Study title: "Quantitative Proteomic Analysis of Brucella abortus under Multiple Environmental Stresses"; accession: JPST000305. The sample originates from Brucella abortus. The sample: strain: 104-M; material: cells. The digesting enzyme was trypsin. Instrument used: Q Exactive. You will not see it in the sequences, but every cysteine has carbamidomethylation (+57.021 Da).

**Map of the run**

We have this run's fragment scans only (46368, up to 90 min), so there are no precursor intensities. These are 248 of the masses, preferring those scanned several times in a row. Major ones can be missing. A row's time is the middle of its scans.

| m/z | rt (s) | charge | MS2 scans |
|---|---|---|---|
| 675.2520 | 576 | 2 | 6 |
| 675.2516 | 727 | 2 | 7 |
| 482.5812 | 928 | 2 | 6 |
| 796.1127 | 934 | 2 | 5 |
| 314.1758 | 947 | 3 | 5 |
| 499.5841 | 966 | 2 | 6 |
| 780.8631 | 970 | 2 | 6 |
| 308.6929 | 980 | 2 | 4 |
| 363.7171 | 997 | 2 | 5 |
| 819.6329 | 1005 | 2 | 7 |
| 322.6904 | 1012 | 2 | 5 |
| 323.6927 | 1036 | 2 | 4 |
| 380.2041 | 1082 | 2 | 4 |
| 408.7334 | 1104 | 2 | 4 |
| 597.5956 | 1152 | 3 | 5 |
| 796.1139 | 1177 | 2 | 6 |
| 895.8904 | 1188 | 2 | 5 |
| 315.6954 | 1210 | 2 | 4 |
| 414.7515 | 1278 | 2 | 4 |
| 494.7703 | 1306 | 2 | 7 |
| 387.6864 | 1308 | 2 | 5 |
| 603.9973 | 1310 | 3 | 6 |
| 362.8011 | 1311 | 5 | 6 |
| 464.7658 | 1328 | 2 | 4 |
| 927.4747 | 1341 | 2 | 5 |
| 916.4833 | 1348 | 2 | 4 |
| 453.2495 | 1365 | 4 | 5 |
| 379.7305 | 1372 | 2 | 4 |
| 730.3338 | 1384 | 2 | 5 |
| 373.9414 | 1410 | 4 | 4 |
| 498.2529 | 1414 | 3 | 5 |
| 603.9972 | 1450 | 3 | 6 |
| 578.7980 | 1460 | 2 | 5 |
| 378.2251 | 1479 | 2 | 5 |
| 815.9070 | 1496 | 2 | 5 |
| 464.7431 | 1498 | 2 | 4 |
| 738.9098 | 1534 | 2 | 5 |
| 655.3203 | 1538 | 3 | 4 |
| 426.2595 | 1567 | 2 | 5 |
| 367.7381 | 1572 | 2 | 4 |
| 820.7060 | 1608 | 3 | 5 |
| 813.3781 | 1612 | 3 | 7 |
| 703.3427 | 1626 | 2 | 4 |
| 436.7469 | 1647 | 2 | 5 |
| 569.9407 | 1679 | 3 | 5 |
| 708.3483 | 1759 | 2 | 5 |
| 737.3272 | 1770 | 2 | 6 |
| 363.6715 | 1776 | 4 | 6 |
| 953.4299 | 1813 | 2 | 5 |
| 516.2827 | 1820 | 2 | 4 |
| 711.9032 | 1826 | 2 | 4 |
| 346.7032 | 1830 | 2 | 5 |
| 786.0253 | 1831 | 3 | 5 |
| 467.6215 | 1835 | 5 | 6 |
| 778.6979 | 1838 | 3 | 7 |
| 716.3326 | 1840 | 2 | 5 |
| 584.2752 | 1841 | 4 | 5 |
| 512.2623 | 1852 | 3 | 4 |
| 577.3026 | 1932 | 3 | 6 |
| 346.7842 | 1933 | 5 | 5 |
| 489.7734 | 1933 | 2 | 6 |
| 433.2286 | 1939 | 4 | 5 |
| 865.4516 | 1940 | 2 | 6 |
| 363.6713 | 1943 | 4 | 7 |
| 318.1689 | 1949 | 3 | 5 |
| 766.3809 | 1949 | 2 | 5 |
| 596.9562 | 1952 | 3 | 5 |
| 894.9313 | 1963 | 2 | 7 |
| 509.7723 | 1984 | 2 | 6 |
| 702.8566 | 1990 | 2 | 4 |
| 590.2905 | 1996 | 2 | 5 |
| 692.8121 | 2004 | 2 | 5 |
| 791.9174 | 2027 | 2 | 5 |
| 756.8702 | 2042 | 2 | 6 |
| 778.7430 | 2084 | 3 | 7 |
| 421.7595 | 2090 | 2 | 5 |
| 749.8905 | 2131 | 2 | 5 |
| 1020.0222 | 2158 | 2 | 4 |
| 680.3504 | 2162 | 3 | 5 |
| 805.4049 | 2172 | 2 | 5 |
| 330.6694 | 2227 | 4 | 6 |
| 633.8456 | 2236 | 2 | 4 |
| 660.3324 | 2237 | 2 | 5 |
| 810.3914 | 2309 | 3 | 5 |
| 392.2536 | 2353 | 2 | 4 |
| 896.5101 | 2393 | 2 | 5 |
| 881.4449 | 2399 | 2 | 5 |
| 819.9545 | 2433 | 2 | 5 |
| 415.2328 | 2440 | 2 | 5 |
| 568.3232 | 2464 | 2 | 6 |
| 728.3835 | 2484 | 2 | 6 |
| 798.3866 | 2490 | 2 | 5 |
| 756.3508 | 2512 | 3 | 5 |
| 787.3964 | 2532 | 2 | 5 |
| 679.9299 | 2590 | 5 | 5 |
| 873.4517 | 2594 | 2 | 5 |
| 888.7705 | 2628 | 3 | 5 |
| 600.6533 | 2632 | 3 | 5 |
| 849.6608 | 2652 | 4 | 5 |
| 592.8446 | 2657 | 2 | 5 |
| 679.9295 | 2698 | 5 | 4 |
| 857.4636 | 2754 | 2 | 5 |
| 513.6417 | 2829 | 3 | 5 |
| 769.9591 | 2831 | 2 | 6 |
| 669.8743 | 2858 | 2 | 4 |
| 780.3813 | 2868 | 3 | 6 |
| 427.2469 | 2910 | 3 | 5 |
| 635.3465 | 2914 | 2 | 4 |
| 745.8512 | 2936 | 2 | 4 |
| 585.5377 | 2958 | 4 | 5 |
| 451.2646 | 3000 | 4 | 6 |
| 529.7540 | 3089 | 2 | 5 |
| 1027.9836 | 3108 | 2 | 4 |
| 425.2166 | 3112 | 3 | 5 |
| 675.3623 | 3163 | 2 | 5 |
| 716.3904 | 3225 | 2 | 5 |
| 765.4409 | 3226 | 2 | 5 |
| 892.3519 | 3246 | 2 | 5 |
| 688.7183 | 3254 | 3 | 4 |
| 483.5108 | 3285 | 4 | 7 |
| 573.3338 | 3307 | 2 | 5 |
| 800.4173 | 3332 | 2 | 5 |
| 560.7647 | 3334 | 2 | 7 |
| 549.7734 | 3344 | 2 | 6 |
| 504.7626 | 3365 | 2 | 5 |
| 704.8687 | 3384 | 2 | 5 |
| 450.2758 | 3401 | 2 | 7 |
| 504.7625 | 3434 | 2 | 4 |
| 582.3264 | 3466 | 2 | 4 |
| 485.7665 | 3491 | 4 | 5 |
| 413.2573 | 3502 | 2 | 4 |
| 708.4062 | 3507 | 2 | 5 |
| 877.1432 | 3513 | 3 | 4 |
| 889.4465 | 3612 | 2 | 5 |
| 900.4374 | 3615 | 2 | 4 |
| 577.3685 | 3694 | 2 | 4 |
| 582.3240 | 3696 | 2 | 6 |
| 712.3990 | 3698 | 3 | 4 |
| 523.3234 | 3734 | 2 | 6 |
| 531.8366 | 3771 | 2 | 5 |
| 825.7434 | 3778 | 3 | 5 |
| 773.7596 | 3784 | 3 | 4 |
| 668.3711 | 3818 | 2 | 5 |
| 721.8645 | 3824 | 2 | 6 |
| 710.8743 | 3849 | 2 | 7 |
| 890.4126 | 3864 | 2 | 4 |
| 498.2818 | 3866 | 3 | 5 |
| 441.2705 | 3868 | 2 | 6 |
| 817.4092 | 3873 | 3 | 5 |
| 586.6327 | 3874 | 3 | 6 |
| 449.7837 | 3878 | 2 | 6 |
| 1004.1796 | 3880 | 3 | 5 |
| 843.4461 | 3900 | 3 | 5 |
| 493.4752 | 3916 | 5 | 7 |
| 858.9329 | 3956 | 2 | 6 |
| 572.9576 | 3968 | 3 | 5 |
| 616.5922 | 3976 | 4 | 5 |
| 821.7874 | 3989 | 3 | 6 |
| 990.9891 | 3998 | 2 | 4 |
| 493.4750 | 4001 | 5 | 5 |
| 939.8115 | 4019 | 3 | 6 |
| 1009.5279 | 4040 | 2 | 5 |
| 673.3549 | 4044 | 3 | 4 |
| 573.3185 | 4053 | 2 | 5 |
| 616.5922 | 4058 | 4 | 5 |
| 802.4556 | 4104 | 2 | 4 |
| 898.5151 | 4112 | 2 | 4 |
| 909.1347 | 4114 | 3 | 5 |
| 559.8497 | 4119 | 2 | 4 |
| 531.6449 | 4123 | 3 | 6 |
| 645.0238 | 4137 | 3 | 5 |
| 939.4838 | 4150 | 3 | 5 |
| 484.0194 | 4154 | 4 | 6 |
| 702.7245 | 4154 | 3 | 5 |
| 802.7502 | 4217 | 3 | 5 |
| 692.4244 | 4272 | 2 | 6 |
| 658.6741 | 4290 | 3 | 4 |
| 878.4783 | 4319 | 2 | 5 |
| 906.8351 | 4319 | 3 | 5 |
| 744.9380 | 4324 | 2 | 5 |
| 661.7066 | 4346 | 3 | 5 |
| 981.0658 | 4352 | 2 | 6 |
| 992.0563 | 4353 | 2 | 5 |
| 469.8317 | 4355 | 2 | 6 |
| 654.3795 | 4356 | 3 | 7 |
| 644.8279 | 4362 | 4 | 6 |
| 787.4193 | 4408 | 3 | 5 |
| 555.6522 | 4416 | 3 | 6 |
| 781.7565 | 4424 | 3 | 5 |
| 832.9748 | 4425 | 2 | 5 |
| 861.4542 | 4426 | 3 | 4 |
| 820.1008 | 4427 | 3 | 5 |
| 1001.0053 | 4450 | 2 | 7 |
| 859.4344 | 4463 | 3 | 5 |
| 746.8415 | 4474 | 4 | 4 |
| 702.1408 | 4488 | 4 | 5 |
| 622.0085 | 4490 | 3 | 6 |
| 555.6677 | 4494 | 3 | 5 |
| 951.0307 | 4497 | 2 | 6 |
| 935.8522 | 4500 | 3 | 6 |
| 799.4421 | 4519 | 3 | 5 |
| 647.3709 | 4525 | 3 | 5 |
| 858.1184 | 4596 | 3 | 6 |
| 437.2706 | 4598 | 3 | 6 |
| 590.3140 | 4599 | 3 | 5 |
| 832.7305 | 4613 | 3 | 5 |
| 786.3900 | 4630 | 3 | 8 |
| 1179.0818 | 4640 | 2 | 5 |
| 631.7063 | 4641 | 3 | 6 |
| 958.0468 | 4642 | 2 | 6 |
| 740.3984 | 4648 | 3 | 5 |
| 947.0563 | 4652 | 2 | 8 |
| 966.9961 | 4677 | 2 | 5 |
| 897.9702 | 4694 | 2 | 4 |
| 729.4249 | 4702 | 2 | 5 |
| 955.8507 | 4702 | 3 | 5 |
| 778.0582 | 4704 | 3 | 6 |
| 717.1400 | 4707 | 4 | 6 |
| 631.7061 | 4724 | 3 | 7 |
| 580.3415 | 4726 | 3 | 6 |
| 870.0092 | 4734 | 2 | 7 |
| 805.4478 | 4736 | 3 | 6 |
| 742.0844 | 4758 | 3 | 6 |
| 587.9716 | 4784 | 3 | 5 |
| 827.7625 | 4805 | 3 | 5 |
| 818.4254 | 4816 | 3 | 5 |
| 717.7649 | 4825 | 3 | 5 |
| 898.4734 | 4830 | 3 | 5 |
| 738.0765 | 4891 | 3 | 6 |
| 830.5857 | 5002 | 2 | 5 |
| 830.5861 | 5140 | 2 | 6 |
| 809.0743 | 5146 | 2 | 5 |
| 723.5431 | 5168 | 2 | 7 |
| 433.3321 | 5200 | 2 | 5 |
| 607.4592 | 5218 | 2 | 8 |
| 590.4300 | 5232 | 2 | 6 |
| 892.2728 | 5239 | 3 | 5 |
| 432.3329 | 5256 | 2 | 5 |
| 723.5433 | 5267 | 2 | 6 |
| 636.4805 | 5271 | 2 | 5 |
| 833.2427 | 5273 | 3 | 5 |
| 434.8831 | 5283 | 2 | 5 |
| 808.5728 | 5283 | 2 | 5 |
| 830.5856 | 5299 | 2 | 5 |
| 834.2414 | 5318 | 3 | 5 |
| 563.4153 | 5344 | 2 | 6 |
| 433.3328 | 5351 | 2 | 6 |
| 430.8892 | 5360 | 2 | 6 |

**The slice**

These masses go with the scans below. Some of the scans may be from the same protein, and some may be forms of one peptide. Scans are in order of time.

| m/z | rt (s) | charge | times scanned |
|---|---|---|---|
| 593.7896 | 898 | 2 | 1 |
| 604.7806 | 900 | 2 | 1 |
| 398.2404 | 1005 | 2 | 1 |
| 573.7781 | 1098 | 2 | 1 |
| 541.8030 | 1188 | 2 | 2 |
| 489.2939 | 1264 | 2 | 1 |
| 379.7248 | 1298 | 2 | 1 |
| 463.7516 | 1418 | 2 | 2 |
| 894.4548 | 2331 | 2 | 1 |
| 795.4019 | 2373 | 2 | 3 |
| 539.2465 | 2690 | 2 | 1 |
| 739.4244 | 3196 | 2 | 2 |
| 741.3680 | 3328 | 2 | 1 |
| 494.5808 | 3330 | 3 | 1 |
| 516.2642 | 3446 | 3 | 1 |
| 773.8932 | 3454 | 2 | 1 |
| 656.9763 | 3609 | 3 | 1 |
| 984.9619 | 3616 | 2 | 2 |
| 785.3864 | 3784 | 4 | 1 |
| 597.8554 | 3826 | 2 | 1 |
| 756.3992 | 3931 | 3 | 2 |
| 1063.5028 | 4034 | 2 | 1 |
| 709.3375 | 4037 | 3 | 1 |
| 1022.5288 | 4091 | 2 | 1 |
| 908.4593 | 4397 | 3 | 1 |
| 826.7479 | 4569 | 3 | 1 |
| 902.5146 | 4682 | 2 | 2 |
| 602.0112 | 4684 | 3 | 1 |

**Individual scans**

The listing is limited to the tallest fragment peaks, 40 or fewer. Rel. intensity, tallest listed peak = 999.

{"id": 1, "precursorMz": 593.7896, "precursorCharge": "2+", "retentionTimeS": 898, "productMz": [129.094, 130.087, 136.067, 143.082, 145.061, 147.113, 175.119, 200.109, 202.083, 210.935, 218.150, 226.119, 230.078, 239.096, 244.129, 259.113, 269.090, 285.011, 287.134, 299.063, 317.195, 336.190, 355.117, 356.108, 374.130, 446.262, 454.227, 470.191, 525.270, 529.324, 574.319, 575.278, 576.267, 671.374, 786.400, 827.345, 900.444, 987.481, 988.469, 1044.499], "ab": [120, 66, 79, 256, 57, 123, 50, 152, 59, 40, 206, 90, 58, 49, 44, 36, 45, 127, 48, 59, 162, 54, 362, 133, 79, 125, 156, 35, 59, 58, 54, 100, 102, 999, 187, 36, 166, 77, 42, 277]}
Peak identities: 147.11 = y1, 218.15 = y2, 446.26 = y4, 574.32 = y5, 671.37 = y6, 336.19 = y6++, 786.40 = y7, 900.44 = y8, 987.48 = y9, 1044.50 = y10, 143.08 = b2, 287.13 = b4, 130.09 = y1-NH3, 145.06 = int(GS), 202.08 = int(SN), 226.12 = int(PQ), 230.08 = int(ND), 374.13 = int(GSND), 470.19 = int(DPQE), 525.27 = int(PQEVA)
Potential peptides:
  AAGSNDPQEVAK | 0.99

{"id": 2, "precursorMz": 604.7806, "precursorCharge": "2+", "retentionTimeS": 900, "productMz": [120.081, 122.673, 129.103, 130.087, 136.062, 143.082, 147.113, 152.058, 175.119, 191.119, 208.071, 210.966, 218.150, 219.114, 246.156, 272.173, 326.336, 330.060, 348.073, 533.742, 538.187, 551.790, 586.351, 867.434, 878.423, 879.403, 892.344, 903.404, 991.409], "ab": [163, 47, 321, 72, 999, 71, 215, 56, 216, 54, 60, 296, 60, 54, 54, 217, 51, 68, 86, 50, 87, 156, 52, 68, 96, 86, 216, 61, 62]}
Peak identities: 147.11 = y1, 218.15 = y2, 533.74 = y10++, 143.08 = b2, 538.19 = b6, 892.34 = b9, 991.41 = b10, 129.10 = y1-H2O, 130.09 = y1-NH3
Potential peptides:
  AAGSNDPQEVAK + a sodium ion in place of a proton (+21.982 Da) (site open) | 0.40

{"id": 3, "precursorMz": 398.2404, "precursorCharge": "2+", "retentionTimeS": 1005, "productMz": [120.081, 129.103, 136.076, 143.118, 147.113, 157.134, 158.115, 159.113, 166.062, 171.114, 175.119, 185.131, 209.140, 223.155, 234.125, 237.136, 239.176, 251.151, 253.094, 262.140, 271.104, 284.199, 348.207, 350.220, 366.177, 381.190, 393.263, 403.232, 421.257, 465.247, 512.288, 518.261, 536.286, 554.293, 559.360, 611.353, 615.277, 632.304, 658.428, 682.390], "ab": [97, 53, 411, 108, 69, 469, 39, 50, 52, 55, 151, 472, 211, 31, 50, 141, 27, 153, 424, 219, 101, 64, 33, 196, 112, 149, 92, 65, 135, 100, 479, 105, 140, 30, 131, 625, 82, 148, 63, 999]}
Peak identities: 147.11 = y1, 262.14 = y2, 512.29 = y4, 611.35 = y5, 682.39 = y6, 185.13 = b2, 284.20 = b3, 129.10 = y1-H2O, 381.19 = y3-H2O, 157.13 = a2, 143.12 = int(AV-CO), 171.11 = int(AV), 223.16 = int(IH-CO), 251.15 = int(IH), 253.09 = int(HD), 350.22 = int(VIH), 366.18 = int(IHD), 421.26 = int(AVIH), 465.25 = int(VIHD)
Potential peptides:
  IAVIHDK | 0.98

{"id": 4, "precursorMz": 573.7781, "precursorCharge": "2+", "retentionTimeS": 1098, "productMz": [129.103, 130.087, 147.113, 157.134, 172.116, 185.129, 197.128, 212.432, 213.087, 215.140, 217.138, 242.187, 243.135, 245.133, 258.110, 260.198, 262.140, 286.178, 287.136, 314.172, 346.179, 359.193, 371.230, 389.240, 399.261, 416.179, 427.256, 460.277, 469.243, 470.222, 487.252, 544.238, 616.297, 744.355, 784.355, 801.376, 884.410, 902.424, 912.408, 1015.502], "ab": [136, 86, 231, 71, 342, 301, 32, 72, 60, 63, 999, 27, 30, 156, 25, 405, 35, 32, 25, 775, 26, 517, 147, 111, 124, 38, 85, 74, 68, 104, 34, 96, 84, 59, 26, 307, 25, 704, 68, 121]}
Peak identities: 147.11 = y1, 262.14 = y2, 359.19 = y3, 487.25 = y4, 616.30 = y5, 744.36 = y6, 801.38 = y7, 902.42 = y8, 1015.50 = y9, 245.13 = b2, 346.18 = b3, 129.10 = y1-H2O, 130.09 = y1-NH3, 469.24 = y4-H2O, 470.22 = y4-NH3, 784.36 = y7-NH3, 884.41 = y8-H2O, 217.14 = a2, 197.13 = int(LT-H2O), 213.09 = int(PD), 215.14 = int(LT), 258.11 = int(QE), 287.14 = int(TGQ), 416.18 = int(TGQE)
Potential peptides:
  MLTGQEQPDK | 0.99

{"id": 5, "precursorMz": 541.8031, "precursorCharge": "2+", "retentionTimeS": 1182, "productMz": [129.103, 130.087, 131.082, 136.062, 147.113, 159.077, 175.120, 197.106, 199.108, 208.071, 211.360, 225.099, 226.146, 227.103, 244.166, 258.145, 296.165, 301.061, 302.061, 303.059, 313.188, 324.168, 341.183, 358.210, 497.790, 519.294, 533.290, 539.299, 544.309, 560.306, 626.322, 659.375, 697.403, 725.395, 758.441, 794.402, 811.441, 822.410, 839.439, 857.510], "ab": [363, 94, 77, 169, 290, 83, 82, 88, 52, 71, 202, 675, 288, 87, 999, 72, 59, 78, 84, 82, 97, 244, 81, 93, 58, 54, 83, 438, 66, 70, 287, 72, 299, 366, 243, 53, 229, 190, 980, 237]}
Peak identities: 147.11 = y1, 244.17 = y2, 358.21 = y3, 544.31 = y5, 539.30 = b5, 626.32 = b6, 725.40 = b7, 839.44 = b8, 129.10 = y1-H2O, 130.09 = y1-NH3, 341.18 = y3-NH3, 822.41 = b8-NH3, 697.40 = a7, 811.44 = a8, 533.29 = precursor-NH3++
Potential peptides:
  RLGPDSVNPK | 0.99

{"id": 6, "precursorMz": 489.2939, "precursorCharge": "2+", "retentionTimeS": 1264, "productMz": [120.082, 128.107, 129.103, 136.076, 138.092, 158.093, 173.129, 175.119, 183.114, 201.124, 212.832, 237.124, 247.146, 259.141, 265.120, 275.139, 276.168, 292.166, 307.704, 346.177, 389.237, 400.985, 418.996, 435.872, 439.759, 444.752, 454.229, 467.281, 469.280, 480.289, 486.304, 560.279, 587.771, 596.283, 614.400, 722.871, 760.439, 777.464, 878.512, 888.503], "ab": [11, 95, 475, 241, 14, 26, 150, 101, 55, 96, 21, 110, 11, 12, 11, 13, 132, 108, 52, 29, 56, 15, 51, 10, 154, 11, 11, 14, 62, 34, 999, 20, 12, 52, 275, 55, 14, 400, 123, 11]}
Peak identities: 175.12 = y1, 276.17 = y2, 486.30 = y4, 614.40 = y5, 307.70 = y5++, 777.46 = y6, 389.24 = y6++, 878.51 = y7, 439.76 = y7++, 201.12 = b2, 158.09 = y1-NH3, 259.14 = y2-NH3, 469.28 = y4-NH3, 760.44 = y6-NH3, 183.11 = b2-H2O, 346.18 = b3-H2O, 173.13 = a2, 480.29 = precursor-H2O++, 237.12 = int(TY-CO), 265.12 = int(TY), 292.17 = int(YK), 136.08 = imm Y
Potential peptides:
  VTYKPLTR | 0.99

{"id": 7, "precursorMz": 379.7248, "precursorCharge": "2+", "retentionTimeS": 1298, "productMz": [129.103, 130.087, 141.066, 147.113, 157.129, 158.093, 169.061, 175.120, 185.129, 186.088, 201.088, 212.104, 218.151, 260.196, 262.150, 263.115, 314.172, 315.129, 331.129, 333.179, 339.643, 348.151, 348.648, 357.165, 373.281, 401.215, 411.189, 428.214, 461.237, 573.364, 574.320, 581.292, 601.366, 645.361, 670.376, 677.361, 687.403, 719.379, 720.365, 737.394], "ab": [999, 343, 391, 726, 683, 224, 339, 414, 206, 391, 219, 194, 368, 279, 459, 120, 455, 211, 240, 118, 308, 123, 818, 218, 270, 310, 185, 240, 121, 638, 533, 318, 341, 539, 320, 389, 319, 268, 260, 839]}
Peak identities: 147.11 = y1, 260.20 = y2, 373.28 = y3, 573.36 = y5, 687.40 = y6, 186.09 = b2, 129.10 = y1-H2O, 130.09 = y1-NH3, 670.38 = y6-NH3, 169.06 = b2-NH3, 158.09 = a2, 314.17 = int(AEL), 315.13 = int(NAE), 428.21 = int(NAEL)
Potential peptides:
  ANAELIK | 0.98

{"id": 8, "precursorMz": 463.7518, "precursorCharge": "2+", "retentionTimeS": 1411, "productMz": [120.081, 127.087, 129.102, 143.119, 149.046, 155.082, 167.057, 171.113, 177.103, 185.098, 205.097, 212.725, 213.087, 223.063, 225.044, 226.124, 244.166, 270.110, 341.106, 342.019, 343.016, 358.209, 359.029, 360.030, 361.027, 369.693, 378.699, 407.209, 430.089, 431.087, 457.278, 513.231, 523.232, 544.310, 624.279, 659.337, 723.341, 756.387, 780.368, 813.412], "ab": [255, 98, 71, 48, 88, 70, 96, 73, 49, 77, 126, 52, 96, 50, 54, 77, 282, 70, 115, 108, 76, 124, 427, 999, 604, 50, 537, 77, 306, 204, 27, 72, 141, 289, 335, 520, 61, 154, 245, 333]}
Compared with scan 5, this peptide measures about 156.10 Da lighter. The peaks in common include scan 5's y2, y3 and y5.
Peak identities: 244.17 = y2, 358.21 = y3, 457.28 = y4, 544.31 = y5, 659.34 = y6, 756.39 = y7, 378.70 = y7++, 813.41 = y8, 407.21 = y8++, 171.11 = b2, 129.10 = y1-H2O, 369.69 = y7-H2O++, 143.12 = a2, 270.11 = int(GPD), 513.23 = int(PDSVN)
Potential peptides:
  LGPDSVNPK | 0.99

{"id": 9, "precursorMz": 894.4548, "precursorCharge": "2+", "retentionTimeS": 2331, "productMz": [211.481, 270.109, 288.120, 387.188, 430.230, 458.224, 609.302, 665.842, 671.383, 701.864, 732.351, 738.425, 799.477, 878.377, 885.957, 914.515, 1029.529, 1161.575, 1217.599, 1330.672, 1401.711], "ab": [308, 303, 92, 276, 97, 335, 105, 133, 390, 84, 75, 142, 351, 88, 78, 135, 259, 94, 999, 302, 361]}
Peak identities: 671.38 = y6, 799.48 = y7, 914.52 = y8, 1029.53 = y9, 1217.60 = y11, 609.30 = y11++, 1330.67 = y12, 665.84 = y12++, 1401.71 = y13, 288.12 = b3, 387.19 = b4, 458.22 = b5, 270.11 = b3-H2O, 430.23 = a5
Potential peptides:
  ASEVAIGMDDKPSQALR | 0.99

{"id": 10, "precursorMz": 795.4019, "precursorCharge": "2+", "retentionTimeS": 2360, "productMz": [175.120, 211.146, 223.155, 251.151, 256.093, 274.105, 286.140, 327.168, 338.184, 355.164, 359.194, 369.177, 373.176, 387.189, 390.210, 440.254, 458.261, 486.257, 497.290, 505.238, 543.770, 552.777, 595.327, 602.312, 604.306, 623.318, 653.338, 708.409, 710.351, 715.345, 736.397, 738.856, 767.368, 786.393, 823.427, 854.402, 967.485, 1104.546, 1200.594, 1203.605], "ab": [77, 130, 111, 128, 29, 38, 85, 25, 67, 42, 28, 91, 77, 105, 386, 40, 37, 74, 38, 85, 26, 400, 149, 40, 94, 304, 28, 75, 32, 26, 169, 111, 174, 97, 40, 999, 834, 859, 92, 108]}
Peak identities: 175.12 = y1, 390.21 = y3, 505.24 = y4, 604.31 = y5, 767.37 = y6, 854.40 = y7, 967.49 = y8, 1104.55 = y9, 552.78 = y9++, 1203.61 = y10, 602.31 = y10++, 710.35 = y12++, 738.86 = y13++, 286.14 = b3, 387.19 = b4, 486.26 = b5, 623.32 = b6, 736.40 = b7, 823.43 = b8, 1200.59 = b11, 543.77 = y9-H2O++, 369.18 = b4-H2O, 359.19 = a4, 458.26 = a5, 708.41 = a7, 786.39 = precursor-H2O++, 223.16 = int(HL-CO), 251.15 = int(HL), 256.09 = int(GDT-H2O), 274.11 = int(GDT), 338.18 = int(TVH), 373.18 = int(GDTV)
Potential peptides:
  IGDTVHLSYVDQSR | 0.99

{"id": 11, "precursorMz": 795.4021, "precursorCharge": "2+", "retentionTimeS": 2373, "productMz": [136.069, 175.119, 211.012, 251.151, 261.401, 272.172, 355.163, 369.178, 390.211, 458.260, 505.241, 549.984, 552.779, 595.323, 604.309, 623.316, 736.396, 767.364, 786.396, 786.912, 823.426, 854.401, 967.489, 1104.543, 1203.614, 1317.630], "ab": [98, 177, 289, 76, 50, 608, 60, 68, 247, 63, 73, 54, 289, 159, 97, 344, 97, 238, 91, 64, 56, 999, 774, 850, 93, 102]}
The same precursor as scan 10 and at about the same time. Shared peaks include scan 10's y4, y5, y6, y7, y8, y9, y9++ and y10.
Peak identities: 175.12 = y1, 390.21 = y3, 505.24 = y4, 604.31 = y5, 767.36 = y6, 854.40 = y7, 967.49 = y8, 1104.54 = y9, 552.78 = y9++, 1203.61 = y10, 623.32 = b6, 736.40 = b7, 823.43 = b8, 369.18 = b4-H2O, 595.32 = a6, 786.40 = precursor-H2O++, 251.15 = int(HL)
Potential peptides:
  IGDTVHLSYVDQSR | 0.99

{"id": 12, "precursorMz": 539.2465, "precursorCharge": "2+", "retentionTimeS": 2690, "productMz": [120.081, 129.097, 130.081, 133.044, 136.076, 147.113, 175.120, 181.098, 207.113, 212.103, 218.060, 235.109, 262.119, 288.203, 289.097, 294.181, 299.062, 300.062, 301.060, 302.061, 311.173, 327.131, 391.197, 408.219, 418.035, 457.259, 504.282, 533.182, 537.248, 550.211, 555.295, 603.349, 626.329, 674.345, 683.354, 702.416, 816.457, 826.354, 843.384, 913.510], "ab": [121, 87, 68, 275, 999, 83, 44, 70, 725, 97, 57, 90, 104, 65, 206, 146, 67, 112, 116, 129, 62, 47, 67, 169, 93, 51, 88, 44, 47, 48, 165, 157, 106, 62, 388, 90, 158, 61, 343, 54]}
Peak identities: 147.11 = y1, 294.18 = y2, 408.22 = y3, 555.30 = y4, 626.33 = y5, 683.35 = y6, 843.38 = y7, 235.11 = b2, 391.20 = y3-NH3, 826.35 = y7-NH3, 207.11 = a2, 218.06 = int(CG), 262.12 = int(FN), 289.10 = int(CGA), 120.08 = imm F, 133.04 = imm C(cam), 136.08 = imm Y
Potential peptides:
  AYCGAFNFK | 0.99
Another precursor seems to contribute: YPNVVSEIR (2+), giving 175.12 = y1, 288.20 = y2, 504.28 = y4, 603.35 = y5, 702.42 = y6, 816.46 = y7, 913.51 = y8

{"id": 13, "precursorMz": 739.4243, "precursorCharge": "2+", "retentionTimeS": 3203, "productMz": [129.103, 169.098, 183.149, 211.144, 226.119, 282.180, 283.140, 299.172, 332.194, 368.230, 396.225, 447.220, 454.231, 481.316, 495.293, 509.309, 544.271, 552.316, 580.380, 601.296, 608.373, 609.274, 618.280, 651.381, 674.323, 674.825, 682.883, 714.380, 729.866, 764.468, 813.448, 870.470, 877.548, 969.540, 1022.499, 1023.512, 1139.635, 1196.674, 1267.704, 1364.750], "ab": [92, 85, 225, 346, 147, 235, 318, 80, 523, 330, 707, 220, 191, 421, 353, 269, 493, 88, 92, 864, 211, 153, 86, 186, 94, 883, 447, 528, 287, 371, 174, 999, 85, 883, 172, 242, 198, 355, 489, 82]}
Peak identities: 332.19 = y4, 447.22 = y5, 544.27 = y6, 601.30 = y7, 714.38 = y8, 813.45 = y9, 870.47 = y10, 969.54 = y11, 1139.64 = y13, 1196.67 = y14, 1267.70 = y15, 1364.75 = y16, 682.88 = y16++, 211.14 = b2, 282.18 = b3, 396.23 = b5, 509.31 = b6, 608.37 = b7, 764.47 = b9, 877.55 = b10, 129.10 = y1-H2O, 183.15 = a2, 368.23 = a5, 481.32 = a6, 580.38 = a7, 169.10 = int(PA), 226.12 = int(PAG), 283.14 = int(PAGG), 299.17 = int(AGGI), 495.29 = int(PAGGIV)
Potential peptides:
  LPAGGIVGVIGPN[+0.9840]GAGK | 0.99

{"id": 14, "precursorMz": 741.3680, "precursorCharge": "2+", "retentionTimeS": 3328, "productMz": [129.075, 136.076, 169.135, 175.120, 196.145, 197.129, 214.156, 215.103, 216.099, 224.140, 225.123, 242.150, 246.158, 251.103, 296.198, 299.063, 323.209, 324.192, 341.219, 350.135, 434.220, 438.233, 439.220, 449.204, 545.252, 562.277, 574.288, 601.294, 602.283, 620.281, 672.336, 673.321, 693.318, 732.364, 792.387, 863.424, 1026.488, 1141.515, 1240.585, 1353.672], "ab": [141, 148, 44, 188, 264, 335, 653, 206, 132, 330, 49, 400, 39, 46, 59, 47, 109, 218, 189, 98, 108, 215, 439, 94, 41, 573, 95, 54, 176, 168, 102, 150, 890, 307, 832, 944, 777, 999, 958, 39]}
Peak identities: 175.12 = y1, 246.16 = y2, 434.22 = y4, 562.28 = y6, 693.32 = y7, 792.39 = y8, 863.42 = y9, 1026.49 = y10, 1141.52 = y11, 1240.59 = y12, 1353.67 = y13, 242.15 = b2, 341.22 = b3, 545.25 = y6-NH3, 224.14 = b2-H2O, 225.12 = b2-NH3, 323.21 = b3-H2O, 324.19 = b3-NH3, 438.23 = b4-H2O, 439.22 = b4-NH3, 601.29 = b5-H2O, 602.28 = b5-NH3, 672.34 = b6-H2O, 673.32 = b6-NH3, 214.16 = a2, 732.36 = precursor-H2O++, 215.10 = int(VD), 350.14 = int(DYA), 449.20 = int(VDYA), 136.08 = imm Y
Potential peptides:
  QLVDYAVMGAGMAR | 0.99

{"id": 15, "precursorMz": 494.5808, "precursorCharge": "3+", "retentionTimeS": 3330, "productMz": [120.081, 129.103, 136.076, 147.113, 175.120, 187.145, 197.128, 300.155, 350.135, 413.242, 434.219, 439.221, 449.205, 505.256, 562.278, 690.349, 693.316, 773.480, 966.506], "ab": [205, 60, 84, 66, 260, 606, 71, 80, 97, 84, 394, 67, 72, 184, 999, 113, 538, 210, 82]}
Same neutral mass as scan 14, in a different charge state and at about the same time. Recurring here: that scan's y1, y4, y6 and y7.
Peak identities: 175.12 = y1, 434.22 = y4, 505.26 = y5, 562.28 = y6, 693.32 = y7, 690.35 = b6, 439.22 = b4-NH3, 350.14 = int(DYA), 449.21 = int(VDYA), 136.08 = imm Y
Potential peptides:
  QLVDYAVMGAGMAR | 0.90

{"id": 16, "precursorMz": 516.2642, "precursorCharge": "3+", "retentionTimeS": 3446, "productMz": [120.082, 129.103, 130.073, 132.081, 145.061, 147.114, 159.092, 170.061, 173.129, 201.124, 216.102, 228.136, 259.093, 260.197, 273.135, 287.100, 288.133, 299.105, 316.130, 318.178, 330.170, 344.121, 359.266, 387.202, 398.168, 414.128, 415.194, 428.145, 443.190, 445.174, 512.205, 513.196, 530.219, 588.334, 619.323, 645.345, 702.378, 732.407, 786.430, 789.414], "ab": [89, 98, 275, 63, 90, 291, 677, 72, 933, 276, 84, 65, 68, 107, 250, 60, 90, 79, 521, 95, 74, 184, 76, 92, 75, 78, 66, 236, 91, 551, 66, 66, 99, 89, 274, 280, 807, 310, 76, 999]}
Peak identities: 147.11 = y1, 260.20 = y2, 359.27 = y3, 588.33 = y5, 645.35 = y6, 702.38 = y7, 789.41 = y8, 201.12 = b2, 387.20 = b3, 129.10 = y1-H2O, 173.13 = a2, 145.06 = int(SG), 259.09 = int(EE), 287.10 = int(GND), 288.13 = int(WE-CO), 316.13 = int(WE), 344.12 = int(GGND), 445.17 = int(WEE), 159.09 = imm W
Potential peptides:
  TVWEEISGGNDVIK | 0.99

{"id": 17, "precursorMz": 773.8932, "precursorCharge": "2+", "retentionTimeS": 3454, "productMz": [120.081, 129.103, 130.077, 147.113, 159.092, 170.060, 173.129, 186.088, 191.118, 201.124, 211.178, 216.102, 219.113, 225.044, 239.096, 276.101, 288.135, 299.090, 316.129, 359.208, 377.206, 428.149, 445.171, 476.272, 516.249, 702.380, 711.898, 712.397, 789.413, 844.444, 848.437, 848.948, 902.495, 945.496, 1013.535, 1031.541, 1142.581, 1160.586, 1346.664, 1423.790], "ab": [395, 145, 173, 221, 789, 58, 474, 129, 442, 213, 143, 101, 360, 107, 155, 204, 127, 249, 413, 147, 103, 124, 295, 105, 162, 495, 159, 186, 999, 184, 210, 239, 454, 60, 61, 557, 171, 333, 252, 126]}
The same neutral mass as scan 16, at another charge and at about the same time. Recurring here: that scan's b2, y1, y7 and y8.
Peak identities: 147.11 = y1, 702.38 = y7, 789.41 = y8, 902.50 = y9, 1031.54 = y10, 1160.59 = y11, 1346.66 = y12, 201.12 = b2, 516.25 = b4, 129.10 = y1-H2O, 1013.54 = y10-H2O, 1142.58 = y11-H2O, 173.13 = a2, 359.21 = a3, 288.14 = int(WE-CO), 316.13 = int(WE), 445.17 = int(WEE), 159.09 = imm W
Potential peptides:
  TVWEEISGGNDVIK | 0.99

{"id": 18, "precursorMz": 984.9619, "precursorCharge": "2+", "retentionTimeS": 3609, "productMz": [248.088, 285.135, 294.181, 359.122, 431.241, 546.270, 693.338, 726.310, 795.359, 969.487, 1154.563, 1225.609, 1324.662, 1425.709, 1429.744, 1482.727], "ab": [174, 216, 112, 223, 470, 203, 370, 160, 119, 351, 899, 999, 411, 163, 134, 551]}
Peak identities: 294.18 = y2, 431.24 = y3, 546.27 = y4, 693.34 = y5, 969.49 = y7, 1154.56 = y9, 1225.61 = y10, 1324.66 = y11, 1425.71 = y12, 1482.73 = y13, 359.12 = b3, 726.31 = b7-H2O, 285.14 = int(HF)
Potential peptides:
  DDQQGTVAGQYIFDHFK | 0.99

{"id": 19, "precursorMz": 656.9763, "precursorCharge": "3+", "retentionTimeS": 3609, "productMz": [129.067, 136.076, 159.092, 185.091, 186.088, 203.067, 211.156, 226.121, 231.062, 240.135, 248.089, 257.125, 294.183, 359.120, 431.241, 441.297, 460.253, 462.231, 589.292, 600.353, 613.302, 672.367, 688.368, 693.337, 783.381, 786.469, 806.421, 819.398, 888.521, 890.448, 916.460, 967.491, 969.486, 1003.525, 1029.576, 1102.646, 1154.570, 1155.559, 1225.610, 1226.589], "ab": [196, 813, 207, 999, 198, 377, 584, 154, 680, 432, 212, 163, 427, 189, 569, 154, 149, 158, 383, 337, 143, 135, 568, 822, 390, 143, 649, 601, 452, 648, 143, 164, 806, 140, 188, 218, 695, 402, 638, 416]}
Same neutral mass as scan 18, in a different charge state and at about the same time. Recurring here: that scan's b3, y2, y3, y5, y7, y9 and y10.
Peak identities: 294.18 = y2, 431.24 = y3, 693.34 = y5, 806.42 = y6, 969.49 = y7, 1154.57 = y9, 1225.61 = y10, 613.30 = y10++, 231.06 = b2, 359.12 = b3, 203.07 = a2, 129.07 = int(AG), 186.09 = int(QG), 257.13 = int(QQ), 136.08 = imm Y
Potential peptides:
  DDQQGTVAGQYIFDHFK | 0.99

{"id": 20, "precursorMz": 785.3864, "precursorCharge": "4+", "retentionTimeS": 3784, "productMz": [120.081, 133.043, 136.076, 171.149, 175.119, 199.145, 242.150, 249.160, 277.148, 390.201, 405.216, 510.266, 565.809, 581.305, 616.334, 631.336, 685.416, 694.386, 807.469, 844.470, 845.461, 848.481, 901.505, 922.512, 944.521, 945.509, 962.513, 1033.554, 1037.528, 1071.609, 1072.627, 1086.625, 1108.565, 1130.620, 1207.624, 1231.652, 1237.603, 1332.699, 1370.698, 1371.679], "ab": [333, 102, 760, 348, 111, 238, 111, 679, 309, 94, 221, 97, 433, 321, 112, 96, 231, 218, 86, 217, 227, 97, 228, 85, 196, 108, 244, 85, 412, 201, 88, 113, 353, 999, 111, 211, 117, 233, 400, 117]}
Peak identities: nothing assigned
Potential peptides: none found

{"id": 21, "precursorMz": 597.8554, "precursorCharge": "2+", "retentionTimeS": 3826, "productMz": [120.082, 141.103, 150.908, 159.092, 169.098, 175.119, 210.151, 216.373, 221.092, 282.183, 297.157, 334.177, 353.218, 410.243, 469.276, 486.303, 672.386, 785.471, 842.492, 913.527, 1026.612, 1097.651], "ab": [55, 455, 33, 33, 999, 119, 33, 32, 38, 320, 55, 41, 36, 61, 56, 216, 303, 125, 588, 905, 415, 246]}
Peak identities: 175.12 = y1, 486.30 = y4, 672.39 = y5, 785.47 = y6, 842.49 = y7, 913.53 = y8, 1026.61 = y9, 1097.65 = y10, 169.10 = b2, 282.18 = b3, 353.22 = b4, 410.24 = b5, 469.28 = y4-NH3, 141.10 = a2, 159.09 = imm W
Potential peptides:
  PAIAGIWPTLR | 0.99

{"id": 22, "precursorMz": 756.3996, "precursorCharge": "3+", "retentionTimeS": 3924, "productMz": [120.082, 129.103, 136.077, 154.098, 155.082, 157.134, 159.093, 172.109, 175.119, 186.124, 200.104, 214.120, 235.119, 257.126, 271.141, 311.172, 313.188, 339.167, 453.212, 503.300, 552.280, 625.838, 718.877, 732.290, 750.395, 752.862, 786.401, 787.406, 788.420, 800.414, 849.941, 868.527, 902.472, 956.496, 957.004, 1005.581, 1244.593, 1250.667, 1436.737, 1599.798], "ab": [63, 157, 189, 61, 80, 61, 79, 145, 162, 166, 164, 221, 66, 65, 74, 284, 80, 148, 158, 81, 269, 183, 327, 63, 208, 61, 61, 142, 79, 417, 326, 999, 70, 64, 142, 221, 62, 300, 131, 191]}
Peak identities: 175.12 = y1, 868.53 = y8, 1005.58 = y9, 503.30 = y9++, 1250.67 = y12, 625.84 = y12++, 1436.74 = y13, 718.88 = y13++, 1599.80 = y14, 800.41 = y14++, 849.94 = y15++, 956.50 = y17++, 200.10 = b2, 257.13 = b3, 339.17 = b4-NH3, 453.21 = b5-NH3, 552.28 = b6-NH3, 1244.59 = b12-H2O, 172.11 = a2, 750.40 = precursor-H2O+++, 186.12 = int(VN-CO), 214.12 = int(VN), 235.12 = int(HP), 271.14 = int(GVN), 313.19 = int(VNV), 136.08 = imm Y, 159.09 = imm W, 957.00 = y17++ isotope
Potential peptides:
  QAGVNVVYWGGMHPEAGLLIR | 0.99

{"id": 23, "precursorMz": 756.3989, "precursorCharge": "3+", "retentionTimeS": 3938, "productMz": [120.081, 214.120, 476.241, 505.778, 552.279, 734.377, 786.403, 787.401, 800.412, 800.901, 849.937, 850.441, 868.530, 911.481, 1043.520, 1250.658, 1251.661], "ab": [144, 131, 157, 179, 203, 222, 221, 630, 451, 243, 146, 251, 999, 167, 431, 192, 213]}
Same precursor as scan 22 and at about the same time. The peaks in common include scan 22's y8, y12, y14++ and y15++.
Peak identities: 868.53 = y8, 1250.66 = y12, 800.41 = y14++, 849.94 = y15++, 552.28 = b6-NH3, 850.44 = y15++ isotope, 1251.66 = y12 isotope
Potential peptides:
  QAGVNVVYWGGMHPEAGLLIR | 0.60

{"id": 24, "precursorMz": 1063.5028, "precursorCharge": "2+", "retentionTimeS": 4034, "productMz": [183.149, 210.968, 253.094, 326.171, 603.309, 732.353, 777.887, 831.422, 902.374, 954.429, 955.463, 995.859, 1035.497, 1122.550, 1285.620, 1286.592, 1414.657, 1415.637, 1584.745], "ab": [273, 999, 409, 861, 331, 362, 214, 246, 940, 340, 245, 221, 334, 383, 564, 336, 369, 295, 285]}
Peak identities: 603.31 = y6, 732.35 = y7, 831.42 = y8, 1035.50 = y10, 1122.55 = y11, 1285.62 = y12, 1414.66 = y13, 1584.75 = y15, 955.46 = y18++, 326.17 = int(PLD)
Potential peptides:
  DTPLDGLEYSGFVEGNDIGK | 0.90

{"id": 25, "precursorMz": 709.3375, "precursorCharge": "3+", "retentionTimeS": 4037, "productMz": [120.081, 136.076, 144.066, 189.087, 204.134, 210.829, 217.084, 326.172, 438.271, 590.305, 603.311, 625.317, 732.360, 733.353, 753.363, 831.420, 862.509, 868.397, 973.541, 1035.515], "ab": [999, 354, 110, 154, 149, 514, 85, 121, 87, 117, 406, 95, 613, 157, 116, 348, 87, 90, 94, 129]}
Same neutral mass as scan 24, in a different charge state and at about the same time. The peaks in common include scan 24's y6, y7, y8 and y10.
Peak identities: 204.13 = y2, 603.31 = y6, 732.36 = y7, 831.42 = y8, 1035.52 = y10, 217.08 = b2, 189.09 = a2, 326.17 = int(PLD), 625.32 = int(PLDGLE), 120.08 = imm F, 136.08 = imm Y
Potential peptides:
  DTPLDGLEYSGFVEGNDIGK | 0.90

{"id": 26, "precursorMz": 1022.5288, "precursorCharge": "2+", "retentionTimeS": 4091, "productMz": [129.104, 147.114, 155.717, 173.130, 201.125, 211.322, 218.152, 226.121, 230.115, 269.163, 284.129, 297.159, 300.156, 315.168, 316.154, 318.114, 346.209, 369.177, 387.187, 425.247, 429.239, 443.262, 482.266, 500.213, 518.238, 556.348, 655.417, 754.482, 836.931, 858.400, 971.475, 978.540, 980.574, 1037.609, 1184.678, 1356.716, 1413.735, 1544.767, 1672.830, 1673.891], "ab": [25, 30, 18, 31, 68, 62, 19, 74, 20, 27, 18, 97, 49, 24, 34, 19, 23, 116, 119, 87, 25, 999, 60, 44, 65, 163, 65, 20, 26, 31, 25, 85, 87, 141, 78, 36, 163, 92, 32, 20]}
Peak identities: 147.11 = y1, 218.15 = y2, 346.21 = y4, 443.26 = y5, 556.35 = y6, 655.42 = y7, 754.48 = y8, 980.57 = y10, 1037.61 = y11, 1184.68 = y12, 1356.72 = y14, 1413.74 = y15, 1544.77 = y16, 201.13 = b2, 429.24 = b4, 129.10 = y1-H2O, 482.27 = b5-H2O, 173.13 = a2, 226.12 = int(PGA), 297.16 = int(PGAA), 300.16 = int(IDA), 316.15 = int(SID), 318.11 = int(DAM), 387.19 = int(SIDA)
Potential peptides:
  ISIDAMGGDFGPEVVIPGAAK | 0.99

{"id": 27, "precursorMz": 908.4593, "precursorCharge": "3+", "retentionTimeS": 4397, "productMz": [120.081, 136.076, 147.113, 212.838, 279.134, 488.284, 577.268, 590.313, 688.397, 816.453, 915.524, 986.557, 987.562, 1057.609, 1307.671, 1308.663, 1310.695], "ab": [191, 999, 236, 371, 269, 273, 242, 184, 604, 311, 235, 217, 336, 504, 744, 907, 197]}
Peak identities: 147.11 = y1, 488.28 = y5, 688.40 = y7, 816.45 = y8, 915.52 = y9, 986.56 = y10, 1057.61 = y11, 1307.67 = y13, 577.27 = b5, 120.08 = imm F, 136.08 = imm Y, 987.56 = y10 isotope, 1308.66 = y13 isotope
Potential peptides:
  DKGFEPEAYTLYSYAAVQSLAQAAK selected as M+2 | 0.90

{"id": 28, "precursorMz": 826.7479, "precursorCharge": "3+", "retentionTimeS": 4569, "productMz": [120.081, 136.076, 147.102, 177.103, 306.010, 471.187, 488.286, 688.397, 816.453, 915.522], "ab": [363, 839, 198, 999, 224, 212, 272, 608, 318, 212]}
Peak identities: 488.29 = y5, 688.40 = y7, 816.45 = y8, 915.52 = y9, 177.10 = a2, 120.08 = imm F, 136.08 = imm Y
Potential peptides:
  GFEPEAYTLYSYAAVQSLAQAAK | 0.60

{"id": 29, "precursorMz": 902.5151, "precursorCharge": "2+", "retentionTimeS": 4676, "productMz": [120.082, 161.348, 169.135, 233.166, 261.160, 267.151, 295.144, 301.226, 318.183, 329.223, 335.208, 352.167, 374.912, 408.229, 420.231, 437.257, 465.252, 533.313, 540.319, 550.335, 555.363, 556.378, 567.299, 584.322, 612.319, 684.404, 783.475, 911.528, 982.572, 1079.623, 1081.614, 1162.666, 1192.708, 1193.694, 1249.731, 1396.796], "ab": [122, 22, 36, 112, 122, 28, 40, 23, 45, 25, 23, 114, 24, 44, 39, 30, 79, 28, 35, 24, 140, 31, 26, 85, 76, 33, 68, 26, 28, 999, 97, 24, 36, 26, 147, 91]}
Peak identities: 555.36 = y5, 684.40 = y6, 783.48 = y7, 911.53 = y8, 982.57 = y9, 1079.62 = y10, 540.32 = y10++, 1192.71 = y11, 1249.73 = y12, 1396.80 = y13, 261.16 = b2, 408.23 = b3, 612.32 = b5, 233.17 = a2, 584.32 = a5, 267.15 = int(FF-CO), 295.14 = int(FF), 318.18 = int(FGL), 352.17 = int(FFG), 465.25 = int(IFFG), 120.08 = imm F
Potential peptides:
  FIFFGLPAQVEPVLAR | 0.99

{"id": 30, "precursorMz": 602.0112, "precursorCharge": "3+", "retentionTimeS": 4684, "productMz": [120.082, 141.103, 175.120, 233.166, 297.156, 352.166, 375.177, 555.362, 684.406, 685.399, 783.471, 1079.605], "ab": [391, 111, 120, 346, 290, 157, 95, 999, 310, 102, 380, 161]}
The same neutral mass as scan 29, in a different charge state and at about the same time. Recurring here: scan 29's y5, y6, y7 and y10.
Peak identities: 175.12 = y1, 555.36 = y5, 684.41 = y6, 783.47 = y7, 1079.61 = y10, 233.17 = a2, 297.16 = int(PAQ), 352.17 = int(FFG), 120.08 = imm F
Potential peptides:
  FIFFGLPAQVEPVLAR | 0.90

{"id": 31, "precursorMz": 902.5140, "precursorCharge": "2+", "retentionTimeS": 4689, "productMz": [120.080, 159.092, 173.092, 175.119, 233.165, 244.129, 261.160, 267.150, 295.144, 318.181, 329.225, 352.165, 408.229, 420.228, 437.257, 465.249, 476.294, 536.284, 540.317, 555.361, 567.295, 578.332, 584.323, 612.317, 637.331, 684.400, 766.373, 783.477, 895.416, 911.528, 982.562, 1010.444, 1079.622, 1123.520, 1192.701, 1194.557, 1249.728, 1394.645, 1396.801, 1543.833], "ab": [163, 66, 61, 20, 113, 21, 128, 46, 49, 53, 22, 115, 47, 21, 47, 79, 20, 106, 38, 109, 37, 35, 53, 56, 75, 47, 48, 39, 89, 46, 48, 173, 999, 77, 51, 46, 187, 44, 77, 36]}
The same neutral mass as scan 30, in a different charge state and at about the same time. Recurring here: scan 30's y1, y5, y6, y7 and y10.
Peak identities: 175.12 = y1, 555.36 = y5, 684.40 = y6, 783.48 = y7, 911.53 = y8, 982.56 = y9, 1079.62 = y10, 540.32 = y10++, 1192.70 = y11, 1249.73 = y12, 1396.80 = y13, 1543.83 = y14, 261.16 = b2, 408.23 = b3, 612.32 = b5, 233.17 = a2, 584.32 = a5, 267.15 = int(FF-CO), 295.14 = int(FF), 318.18 = int(FGL), 352.17 = int(FFG), 465.25 = int(IFFG), 120.08 = imm F
Potential peptides:
  FIFFGLPAQVEPVLAR | 0.99
Another precursor seems to contribute: TAAYDAAISNWFAEAIDEETPTYR (3+), giving 173.09 = b2, 244.13 = b3, 536.28 = y4, 637.33 = y5, 766.37 = y6, 895.42 = y7, 1010.44 = y8, 1123.52 = y9, 1394.65 = y12

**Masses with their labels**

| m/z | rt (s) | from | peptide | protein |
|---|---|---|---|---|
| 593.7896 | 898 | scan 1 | AAGSNDPQEVAK | BruAb1_1767 |
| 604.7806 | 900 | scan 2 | AAGSNDPQEVAK + a sodium ion in place of a proton (+21.982 Da) (site open) (only a guess) | BruAb1_1767, if the peptide is right |
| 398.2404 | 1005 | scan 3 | IAVIHDK | BruAb1_1767 |
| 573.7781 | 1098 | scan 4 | MLTGQEQPDK | ettA |
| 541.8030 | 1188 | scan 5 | RLGPDSVNPK | ettA |
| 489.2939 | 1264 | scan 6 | VTYKPLTR | ettA |
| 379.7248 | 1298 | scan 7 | ANAELIK | BruAb1_1767 |
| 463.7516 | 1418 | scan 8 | LGPDSVNPK | ettA |
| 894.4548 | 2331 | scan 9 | ASEVAIGMDDKPSQALR | plsX |
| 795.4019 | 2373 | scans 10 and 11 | IGDTVHLSYVDQSR | ettA |
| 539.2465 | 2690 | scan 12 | AYCGAFNFK | ettA |
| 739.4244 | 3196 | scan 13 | LPAGGIVGVIGPN[+0.9840]GAGK | ettA |
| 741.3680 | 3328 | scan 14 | QLVDYAVMGAGMAR | plsX |
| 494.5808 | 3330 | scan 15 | QLVDYAVMGAGMAR | plsX |
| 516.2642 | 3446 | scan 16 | TVWEEISGGNDVIK | ettA |
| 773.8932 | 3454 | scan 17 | TVWEEISGGNDVIK | ettA |
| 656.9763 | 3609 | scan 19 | DDQQGTVAGQYIFDHFK | BruAb1_1767 |
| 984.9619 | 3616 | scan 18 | DDQQGTVAGQYIFDHFK | BruAb1_1767 |
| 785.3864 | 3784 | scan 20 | unknown | - |
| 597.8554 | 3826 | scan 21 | PAIAGIWPTLR | plsX |
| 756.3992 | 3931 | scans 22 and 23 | QAGVNVVYWGGMHPEAGLLIR | BruAb1_1767 |
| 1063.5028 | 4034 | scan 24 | DTPLDGLEYSGFVEGNDIGK | plsX |
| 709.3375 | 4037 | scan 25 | DTPLDGLEYSGFVEGNDIGK | plsX |
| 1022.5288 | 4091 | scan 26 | ISIDAMGGDFGPEVVIPGAAK | plsX |
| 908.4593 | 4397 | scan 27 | DKGFEPEAYTLYSYAAVQSLAQAAK selected as M+2 | BruAb1_1767 |
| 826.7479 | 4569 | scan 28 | GFEPEAYTLYSYAAVQSLAQAAK (uncertain) | BruAb1_1767, if the peptide is right |
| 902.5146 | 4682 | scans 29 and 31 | FIFFGLPAQVEPVLAR | plsX |
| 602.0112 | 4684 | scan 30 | FIFFGLPAQVEPVLAR | plsX |

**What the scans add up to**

- Scans 1, 3, 7, 18, 19, 22 and 27: 6 peptides of Leu/Ile/Val-binding protein homolog 1 (BruAb1_1767, Q57B99). These scans cover residues 143-159, 163-169, 213-233, 279-285 and 289-325 of its 371 residues. Scans 2, 23 and 28 may belong here too.
- Scans 4, 5, 6, 8, 10, 11, 12, 13, 16 and 17: 8 peptides of Energy-dependent translational throttle protein EttA (ettA, Q57C54). These scans cover residues 340-356, 362-371, 376-389, 397-410, 420-428, 531-540 and 542-549 of its 549 residues.
- Scans 9, 14, 15, 21, 24, 25, 26, 29, 30 and 31: 6 peptides of Phosphate acyltransferase (plsX, Q57DX5). These scans cover residues 4-24, 34-49, 61-77, 126-136, 154-167 and 202-221 of its 346 residues.